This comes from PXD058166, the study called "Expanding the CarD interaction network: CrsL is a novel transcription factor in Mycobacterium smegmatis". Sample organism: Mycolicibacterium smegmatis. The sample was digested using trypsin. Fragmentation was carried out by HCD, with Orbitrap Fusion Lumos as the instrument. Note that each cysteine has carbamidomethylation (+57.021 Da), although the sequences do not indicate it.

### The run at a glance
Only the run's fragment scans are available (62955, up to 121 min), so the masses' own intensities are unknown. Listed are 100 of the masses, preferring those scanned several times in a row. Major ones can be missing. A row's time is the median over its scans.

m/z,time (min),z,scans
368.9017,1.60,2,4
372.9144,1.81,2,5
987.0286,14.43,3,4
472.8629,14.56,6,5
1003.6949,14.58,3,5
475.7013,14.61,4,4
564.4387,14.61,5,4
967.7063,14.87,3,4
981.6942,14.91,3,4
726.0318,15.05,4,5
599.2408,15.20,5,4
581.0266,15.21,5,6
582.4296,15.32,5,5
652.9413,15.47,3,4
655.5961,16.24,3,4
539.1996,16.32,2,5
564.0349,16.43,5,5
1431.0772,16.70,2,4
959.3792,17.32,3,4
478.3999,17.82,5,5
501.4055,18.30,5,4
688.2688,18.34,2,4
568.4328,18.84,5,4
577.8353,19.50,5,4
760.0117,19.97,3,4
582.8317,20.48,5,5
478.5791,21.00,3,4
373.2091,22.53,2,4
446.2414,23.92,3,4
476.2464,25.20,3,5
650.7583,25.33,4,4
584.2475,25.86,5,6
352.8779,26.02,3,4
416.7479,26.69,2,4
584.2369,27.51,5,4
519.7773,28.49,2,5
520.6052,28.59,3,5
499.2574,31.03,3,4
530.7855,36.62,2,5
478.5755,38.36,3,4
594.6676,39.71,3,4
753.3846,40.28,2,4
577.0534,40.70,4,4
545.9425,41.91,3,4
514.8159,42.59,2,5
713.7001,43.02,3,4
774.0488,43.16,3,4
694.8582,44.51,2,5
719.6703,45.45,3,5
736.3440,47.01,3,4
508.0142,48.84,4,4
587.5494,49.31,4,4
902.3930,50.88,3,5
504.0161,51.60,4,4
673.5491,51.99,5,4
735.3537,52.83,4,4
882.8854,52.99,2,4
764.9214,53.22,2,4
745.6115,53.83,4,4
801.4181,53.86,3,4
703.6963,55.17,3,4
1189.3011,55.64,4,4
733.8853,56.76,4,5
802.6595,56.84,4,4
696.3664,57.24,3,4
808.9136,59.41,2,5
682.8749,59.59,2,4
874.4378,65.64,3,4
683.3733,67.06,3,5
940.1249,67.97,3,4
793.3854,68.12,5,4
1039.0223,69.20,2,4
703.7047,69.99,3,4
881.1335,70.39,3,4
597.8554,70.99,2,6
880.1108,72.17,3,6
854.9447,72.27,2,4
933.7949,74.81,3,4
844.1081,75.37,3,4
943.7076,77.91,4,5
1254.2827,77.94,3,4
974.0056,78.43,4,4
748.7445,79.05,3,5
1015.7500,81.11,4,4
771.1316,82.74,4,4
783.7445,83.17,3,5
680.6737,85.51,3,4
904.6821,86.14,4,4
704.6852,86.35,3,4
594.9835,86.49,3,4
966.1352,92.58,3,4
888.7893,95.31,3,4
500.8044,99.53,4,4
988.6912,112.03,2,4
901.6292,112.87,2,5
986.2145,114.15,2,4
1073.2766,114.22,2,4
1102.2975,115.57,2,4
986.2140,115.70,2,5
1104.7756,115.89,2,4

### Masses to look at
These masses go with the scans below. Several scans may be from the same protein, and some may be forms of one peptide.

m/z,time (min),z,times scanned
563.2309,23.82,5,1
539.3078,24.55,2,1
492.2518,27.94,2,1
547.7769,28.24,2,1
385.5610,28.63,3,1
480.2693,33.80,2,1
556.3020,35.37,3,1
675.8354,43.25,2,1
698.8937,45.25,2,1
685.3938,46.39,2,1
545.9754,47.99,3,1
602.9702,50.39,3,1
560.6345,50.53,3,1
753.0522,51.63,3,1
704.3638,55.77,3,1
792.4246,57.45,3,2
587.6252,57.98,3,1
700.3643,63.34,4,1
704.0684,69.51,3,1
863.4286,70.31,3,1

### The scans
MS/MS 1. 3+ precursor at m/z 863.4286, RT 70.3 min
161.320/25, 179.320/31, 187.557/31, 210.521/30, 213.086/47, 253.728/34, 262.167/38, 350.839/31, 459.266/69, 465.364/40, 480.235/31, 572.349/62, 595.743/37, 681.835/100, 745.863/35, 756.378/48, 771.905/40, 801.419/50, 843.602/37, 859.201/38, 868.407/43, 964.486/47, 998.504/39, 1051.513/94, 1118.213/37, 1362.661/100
Peaks accounted for:
y5 459.266
y6 +I 572.349
y8 +ND 801.419
y9 +Y 964.486
y10 +S 1051.513
y13 +PDV 1362.661
y13^2+ 681.835
b7 756.378
b9 +LE 998.504
int. PD 213.086
Sequence: AEVEDLVLEEVPDVSYNDIGGLGR
Probability correct: 90%

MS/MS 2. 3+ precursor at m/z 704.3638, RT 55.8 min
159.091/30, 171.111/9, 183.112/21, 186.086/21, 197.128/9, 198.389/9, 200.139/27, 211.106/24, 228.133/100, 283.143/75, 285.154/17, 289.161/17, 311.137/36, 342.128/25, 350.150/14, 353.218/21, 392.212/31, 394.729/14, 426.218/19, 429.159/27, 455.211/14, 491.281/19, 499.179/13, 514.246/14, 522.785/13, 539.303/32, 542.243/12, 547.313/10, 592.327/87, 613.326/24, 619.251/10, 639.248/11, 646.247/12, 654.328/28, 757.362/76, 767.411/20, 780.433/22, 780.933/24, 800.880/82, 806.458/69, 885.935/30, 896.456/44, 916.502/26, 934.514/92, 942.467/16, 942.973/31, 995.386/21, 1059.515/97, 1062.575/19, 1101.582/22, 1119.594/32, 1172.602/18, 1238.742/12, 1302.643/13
Peaks accounted for:
y2 +NR 289.161
y3 +H 426.218
y4 +L 539.303
y5 +D 654.328
y6 +L 767.411
y7 +E 896.456
y8 +Y 1059.515
y9 +I 1172.602
y12^2+ +PDE 757.362
y13^2+ +S 800.880
y15^2+ +GL 885.935
y16^2+ +L 942.467
b2 +IN 228.133
b2-NH3 211.106
a2 200.139
int. NLG 285.154
int. PDE 342.128
int. SPDE 429.159
int. PDEI 455.211
y16^2+ isotope 942.973
Sequence: INLGLSPDEIYELDLHNR
Probability correct: 99%

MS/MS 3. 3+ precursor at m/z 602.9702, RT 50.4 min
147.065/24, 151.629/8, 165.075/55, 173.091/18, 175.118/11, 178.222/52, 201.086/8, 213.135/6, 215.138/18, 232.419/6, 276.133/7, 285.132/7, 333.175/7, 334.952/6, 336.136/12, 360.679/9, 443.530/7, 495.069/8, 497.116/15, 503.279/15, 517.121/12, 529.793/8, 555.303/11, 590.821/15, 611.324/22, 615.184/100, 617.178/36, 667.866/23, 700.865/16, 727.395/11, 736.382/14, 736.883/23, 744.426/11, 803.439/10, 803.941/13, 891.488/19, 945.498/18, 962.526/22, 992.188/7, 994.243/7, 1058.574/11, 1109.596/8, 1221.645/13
Peaks accounted for:
y1 +R 175.118
y9 1109.596
y9^2+ 555.303
y10^2+ +A 590.821
y12^2+ +GY 700.865
y13^2+ +A 736.382
b3 +MGF 336.136
y13^2+ isotope 736.883
Sequence: MGFAGYATDNLHQLLR
Probability correct: 90%
Looks chimeric with: ELAFQLGLEGK [z=2] - y3 333.175, y5 503.279, y8 891.488, y9 962.526

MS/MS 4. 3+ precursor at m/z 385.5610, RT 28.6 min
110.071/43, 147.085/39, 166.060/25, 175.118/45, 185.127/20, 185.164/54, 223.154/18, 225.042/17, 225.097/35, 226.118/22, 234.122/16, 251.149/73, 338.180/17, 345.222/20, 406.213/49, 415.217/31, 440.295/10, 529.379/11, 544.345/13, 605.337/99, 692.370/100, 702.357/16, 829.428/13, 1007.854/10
Peaks accounted for:
y1 +R 175.118
y3 +GL 345.222
y5 +PY 605.337
y6 +S 692.370
y7 +H 829.428
y7^2+ 415.217
y7-H2O^2+ 406.213
a2 185.164
int. LH-CO 223.154
int. HS 225.097
int. LH 251.149
int. LHS 338.180
Imm-H 110.071
Sequence: VILHSPYGLR
Probability correct: 95%

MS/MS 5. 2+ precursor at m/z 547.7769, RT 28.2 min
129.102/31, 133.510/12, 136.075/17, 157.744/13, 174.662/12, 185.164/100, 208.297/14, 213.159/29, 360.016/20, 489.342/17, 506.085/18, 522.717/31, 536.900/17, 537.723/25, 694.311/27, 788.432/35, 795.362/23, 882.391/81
Peaks accounted for:
y6 694.311
y7 +T 795.362
y8 +S 882.391
b2 +VL 213.159
a2 185.164
Sequence: VLSTFEDAGR
Probability correct: 90%

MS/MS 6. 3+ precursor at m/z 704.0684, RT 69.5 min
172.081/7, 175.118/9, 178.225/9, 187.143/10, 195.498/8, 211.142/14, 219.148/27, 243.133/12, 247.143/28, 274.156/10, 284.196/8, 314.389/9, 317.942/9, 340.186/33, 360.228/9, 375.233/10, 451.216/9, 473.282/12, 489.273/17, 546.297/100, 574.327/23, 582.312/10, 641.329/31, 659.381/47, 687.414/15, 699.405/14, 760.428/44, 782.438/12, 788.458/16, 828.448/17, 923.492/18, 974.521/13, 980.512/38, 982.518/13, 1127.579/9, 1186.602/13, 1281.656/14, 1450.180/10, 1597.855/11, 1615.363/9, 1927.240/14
Peaks accounted for:
y1 +R 175.118
y4 +AVQ 473.282
y5 +T 574.327
y6 +L 687.414
y7 +T 788.458
y9 +GE 974.521
b3 +IGI 284.196
b9 782.438
Sequence: IGIAIADAGLGIAGETLTAVQR
Probability correct: 90%
Looks chimeric with: FVIEPLEPGFGYTLGNSLR [z=3] - b2 247.143, b3 360.228, y3 375.233, y4 489.273, y5 546.297, y6 659.381, b6 699.405, y7 760.428, b7 828.448, y8 923.492, y9 980.512, b9 982.518, y10 1127.579, b11 1186.602, y12 1281.656

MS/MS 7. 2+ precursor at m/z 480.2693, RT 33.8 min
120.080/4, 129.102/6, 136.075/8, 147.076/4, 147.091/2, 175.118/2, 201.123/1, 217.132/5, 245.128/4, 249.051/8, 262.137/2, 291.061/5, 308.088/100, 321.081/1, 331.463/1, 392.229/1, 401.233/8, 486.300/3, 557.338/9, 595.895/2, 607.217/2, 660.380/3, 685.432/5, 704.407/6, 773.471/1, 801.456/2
Peaks accounted for:
y1 +R 175.118
y4 +TLP 486.300
y5 +A 557.338
y6 +F 704.407
y7 +P 801.456
y7^2+ 401.233
y7-H2O^2+ 392.229
Imm-F 120.080
Sequence: SAPFATLPR
Probability correct: 99%

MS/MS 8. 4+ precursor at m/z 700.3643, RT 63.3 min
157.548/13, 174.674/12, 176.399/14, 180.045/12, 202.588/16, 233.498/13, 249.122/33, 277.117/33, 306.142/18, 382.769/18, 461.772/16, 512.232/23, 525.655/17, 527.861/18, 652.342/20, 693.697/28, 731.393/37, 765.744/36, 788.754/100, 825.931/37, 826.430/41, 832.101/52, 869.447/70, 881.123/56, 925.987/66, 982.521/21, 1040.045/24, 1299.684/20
Peaks accounted for:
y14^2+ 825.931
y15^2+ +S 869.447
y16^2+ +L 925.987
y17^2+ +L 982.521
y18^2+ +D 1040.045
y18^3+ 693.697
y19^3+ +L 731.393
y21^3+ +AT 788.754
b3 +SAF 306.142
int. FE-CO 249.122
int. FE 277.117
y14^2+ isotope 826.430
Sequence: SAFEATLDLLSGKYPSTEFAELRPR
Probability correct: 90%

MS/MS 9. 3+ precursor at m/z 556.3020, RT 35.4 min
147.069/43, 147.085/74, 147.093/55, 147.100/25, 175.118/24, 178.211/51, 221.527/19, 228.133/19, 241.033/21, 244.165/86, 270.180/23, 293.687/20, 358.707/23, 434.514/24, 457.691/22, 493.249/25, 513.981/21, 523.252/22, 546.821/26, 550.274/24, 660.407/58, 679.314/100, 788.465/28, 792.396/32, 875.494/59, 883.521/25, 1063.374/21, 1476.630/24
Peaks accounted for:
y2 +PK 244.165
y6 660.407
y7 +Q 788.465
y8 +S 875.494
b5 493.249
b6 +G 550.274
b7 +E 679.314
b8 +I 792.396
int. QV 228.133
int. GVL 270.180
Sequence: AGHQVGEISQGVLFPK
Probability correct: 90%

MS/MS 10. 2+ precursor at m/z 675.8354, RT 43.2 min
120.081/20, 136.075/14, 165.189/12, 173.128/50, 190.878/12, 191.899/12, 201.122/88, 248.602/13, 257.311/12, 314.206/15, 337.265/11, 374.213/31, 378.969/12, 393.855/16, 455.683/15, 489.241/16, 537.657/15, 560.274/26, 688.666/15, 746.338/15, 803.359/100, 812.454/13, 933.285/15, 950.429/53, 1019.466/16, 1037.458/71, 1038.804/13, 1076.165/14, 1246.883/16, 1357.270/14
Peaks accounted for:
y3 +AQR 374.213
y4 +D 489.241
y5 +A 560.274
y7 +AD 746.338
y8 +G 803.359
y9 +F 950.429
y10 +S 1037.458
b2 +SL 201.122
b3 +L 314.206
a2 173.128
Imm-F 120.081
Sequence: SLLSFGADADAQR
Probability correct: 99%

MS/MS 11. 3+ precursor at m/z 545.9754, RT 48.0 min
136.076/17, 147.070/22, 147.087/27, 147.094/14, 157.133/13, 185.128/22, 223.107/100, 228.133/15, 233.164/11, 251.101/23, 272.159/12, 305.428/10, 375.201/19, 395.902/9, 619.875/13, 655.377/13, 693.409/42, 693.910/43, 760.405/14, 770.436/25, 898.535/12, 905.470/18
Peaks accounted for:
y7 770.436
y8 +K 898.535
y11^2+ +LNI 619.875
y12^2+ +F 693.409
b2 +SY 251.101
a2 223.107
int. LN 228.133
int. FLN 375.201
Imm-Y 136.076
y12^2+ isotope 693.910
Sequence: SYFLNIKGPELLNK
Probability correct: 90%

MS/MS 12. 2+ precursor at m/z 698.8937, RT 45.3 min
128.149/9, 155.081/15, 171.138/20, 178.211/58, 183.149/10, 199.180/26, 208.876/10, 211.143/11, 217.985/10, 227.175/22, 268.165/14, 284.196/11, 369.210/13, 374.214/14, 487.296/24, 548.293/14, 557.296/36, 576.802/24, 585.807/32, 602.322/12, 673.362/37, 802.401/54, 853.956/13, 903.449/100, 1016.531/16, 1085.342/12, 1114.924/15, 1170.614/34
Peaks accounted for:
y3 +AQR 374.214
y4 +I 487.296
y5 +D 602.322
y6 +A 673.362
y7 +E 802.401
y8 +T 903.449
y9 +L 1016.531
y10^2+ +P 557.296
y11 +G 1170.614
y11^2+ 585.807
b2 +LL 227.175
b3 +G 284.196
y10-H2O^2+ 548.293
y11-H2O^2+ 576.802
a2 199.180
int. GP 155.081
int. PL-CO 183.149
int. PL 211.143
int. LGP 268.165
int. GPLT 369.210
Sequence: LLGPLTEADIAQR
Probability correct: 99%

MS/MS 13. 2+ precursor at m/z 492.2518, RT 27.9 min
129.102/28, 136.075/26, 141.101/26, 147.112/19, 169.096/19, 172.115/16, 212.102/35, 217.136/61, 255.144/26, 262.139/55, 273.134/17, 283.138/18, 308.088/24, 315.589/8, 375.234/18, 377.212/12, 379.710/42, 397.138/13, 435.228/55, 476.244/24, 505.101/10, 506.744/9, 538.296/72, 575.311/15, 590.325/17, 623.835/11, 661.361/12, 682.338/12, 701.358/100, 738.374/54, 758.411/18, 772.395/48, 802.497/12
Peaks accounted for:
y3 +LSR 375.234
y4 +Y 538.296
y5 +Y 701.358
y6 +A 772.395
y7^2+ +P 435.228
b3 +GGP 212.102
b4 +A 283.138
a4 255.144
Imm-Y 136.075
Sequence: GGPAYYLSR
Probability correct: 99%

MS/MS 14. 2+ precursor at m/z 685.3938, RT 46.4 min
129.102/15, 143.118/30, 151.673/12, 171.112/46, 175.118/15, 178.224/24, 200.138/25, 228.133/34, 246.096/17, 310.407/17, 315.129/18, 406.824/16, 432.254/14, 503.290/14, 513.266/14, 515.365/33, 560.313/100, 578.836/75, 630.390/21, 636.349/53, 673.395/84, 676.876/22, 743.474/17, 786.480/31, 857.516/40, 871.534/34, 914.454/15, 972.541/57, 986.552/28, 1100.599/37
Peaks accounted for:
y1 +R 175.118
y4 +GLS 432.254
y5 +A 503.290
y6 +G 560.313
y7 +L 673.395
y8 +L 786.480
y9 +A 857.516
y10 +D 972.541
y11 +Q 1100.599
b2 +AV 171.112
b5 +VQD 513.266
a2 143.118
p-NH3^2+ 676.876
int. VQ-CO 200.138
int. VQ 228.133
int. QDA 315.129
Sequence: AVVQDALLGAGLSR
Probability correct: 99%

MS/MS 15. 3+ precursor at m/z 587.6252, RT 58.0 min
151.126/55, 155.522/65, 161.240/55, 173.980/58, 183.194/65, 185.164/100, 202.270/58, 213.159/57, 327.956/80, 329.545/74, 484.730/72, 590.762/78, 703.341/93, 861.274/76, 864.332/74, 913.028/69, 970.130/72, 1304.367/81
Peaks accounted for: nothing assigned
Sequence: no confident match

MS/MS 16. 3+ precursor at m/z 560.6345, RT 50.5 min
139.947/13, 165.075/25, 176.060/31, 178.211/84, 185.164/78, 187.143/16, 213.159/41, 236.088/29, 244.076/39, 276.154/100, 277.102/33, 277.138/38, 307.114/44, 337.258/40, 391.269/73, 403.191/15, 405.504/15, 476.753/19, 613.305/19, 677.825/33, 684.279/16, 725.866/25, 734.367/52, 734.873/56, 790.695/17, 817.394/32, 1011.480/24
Peaks accounted for:
y7 817.394
y9 +GH 1011.480
y11^2+ +TL 613.305
y12^2+ +E 677.825
y13^2+ +L 734.367
b2 +VI 213.159
a2 185.164
y13^2+ isotope 734.873
Sequence: VILETLGHGGAYFFR
Probability correct: 90%

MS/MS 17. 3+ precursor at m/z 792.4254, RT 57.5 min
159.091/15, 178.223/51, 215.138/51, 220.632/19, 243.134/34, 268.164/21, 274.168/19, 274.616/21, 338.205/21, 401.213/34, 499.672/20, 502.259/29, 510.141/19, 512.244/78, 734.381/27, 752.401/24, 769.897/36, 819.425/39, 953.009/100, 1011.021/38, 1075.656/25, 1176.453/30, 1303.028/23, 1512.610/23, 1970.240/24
Peaks accounted for:
y3 +PER 401.213
y4 +T 502.259
y6 +HL 752.401
y13^2+ 734.381
y14^2+ +A 769.897
y15^2+ +V 819.425
y18^2+ +PAV 953.009
b2 +EL 243.134
b3-H2O 338.205
a2 215.138
int. PAV 268.164
Sequence: ELLDPAVVASTSAQLQHLTPER
Probability correct: 90%

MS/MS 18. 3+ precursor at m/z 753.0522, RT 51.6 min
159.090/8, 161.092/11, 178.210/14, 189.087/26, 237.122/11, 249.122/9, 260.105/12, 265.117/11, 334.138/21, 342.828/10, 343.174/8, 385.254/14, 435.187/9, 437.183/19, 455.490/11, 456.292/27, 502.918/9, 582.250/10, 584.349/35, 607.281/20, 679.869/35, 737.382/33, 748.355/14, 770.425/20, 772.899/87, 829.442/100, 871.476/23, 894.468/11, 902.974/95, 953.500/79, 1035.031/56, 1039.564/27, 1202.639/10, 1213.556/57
Peaks accounted for:
y3 +PLR 385.254
y4 +A 456.292
y5 +Q 584.349
y6 +W 770.425
y7 +T 871.476
y9 +PA 1039.564
y11^2+ +RY 679.869
y12^2+ +D 737.382
y13^2+ +A 772.899
y14^2+ +L 829.442
y15^2+ +F 902.974
y16^2+ +T 953.500
y17^2+ +Y 1035.031
b2 +ST 189.087
y15-NH3^2+ 894.468
b3-H2O 334.138
b4-H2O 435.187
b5-H2O 582.250
a2 161.092
int. TY-CO 237.122
int. TF 249.122
int. TY 265.117
int. ADR 343.174
Imm-W 159.090
Sequence: STYTFLADRYPATWQAPLR
Probability correct: 99%

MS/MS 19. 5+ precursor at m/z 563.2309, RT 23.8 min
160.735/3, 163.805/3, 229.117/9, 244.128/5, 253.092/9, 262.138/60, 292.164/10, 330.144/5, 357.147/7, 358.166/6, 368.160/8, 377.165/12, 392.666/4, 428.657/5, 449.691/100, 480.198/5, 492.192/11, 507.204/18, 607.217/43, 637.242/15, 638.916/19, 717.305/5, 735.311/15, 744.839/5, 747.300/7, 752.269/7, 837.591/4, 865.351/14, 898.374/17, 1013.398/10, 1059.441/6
Peaks accounted for: nothing assigned
Sequence: not identified

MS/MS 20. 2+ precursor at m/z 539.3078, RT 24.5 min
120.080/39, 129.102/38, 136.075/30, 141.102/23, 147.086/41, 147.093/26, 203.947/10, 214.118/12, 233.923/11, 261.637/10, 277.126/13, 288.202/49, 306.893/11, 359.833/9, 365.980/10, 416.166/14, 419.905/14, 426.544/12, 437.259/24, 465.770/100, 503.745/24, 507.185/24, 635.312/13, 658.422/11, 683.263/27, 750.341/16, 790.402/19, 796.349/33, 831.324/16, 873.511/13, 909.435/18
Peaks accounted for: nothing assigned
Sequence: none found

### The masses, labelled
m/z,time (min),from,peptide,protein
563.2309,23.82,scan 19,not assigned,-
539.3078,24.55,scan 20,not assigned,-
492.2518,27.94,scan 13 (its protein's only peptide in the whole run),GGPAYYLSR,Amino acid carrier protein (A0QRB1) (rests on one peptide)
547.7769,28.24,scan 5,VLSTFEDAGR,lhr
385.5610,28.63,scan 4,VILHSPYGLR,lhr
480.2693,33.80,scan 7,SAPFATLPR,lhr
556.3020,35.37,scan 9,AGHQVGEISQGVLFPK,lhr
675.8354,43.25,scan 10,SLLSFGADADAQR,lhr
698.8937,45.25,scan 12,LLGPLTEADIAQR,lhr
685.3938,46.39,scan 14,AVVQDALLGAGLSR,lhr
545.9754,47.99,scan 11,SYFLNIKGPELLNK,mpa
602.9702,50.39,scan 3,MGFAGYATDNLHQLLR,lhr
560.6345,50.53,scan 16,VILETLGHGGAYFFR,lhr
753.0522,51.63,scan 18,STYTFLADRYPATWQAPLR,wbbL1
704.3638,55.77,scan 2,INLGLSPDEIYELDLHNR,CobQ/CobB/MinD/ParA nucleotide binding domain-containing protein (A0QNJ7)
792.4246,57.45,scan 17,ELLDPAVVASTSAQLQHLTPER,lhr
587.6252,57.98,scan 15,not assigned,-
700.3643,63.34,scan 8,SAFEATLDLLSGKYPSTEFAELRPR,lhr
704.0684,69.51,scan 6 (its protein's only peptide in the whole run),IGIAIADAGLGIAGETLTAVQR,Uncharacterized protein (A0R4L2) (rests on one peptide)
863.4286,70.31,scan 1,AEVEDLVLEEVPDVSYNDIGGLGR,mpa

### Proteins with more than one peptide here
- Scans 1 and 11: 2 peptides of Proteasome-associated ATPase (mpa, A0QZ54). These scans cover residues 240-263 and 331-344 of its 613 residues.
- Scans 3, 4, 5, 7, 8, 9, 10, 12, 14, 16 and 17: 11 peptides of Lhr helicase/ probable uracil glycosylase (lhr, A0QT91). These scans cover residues 395-410, 468-501, 634-649, 678-687, 891-912, 926-938, 1192-1206, 1335-1344, 1436-1448 and 1486-1499 of its 1507 residues.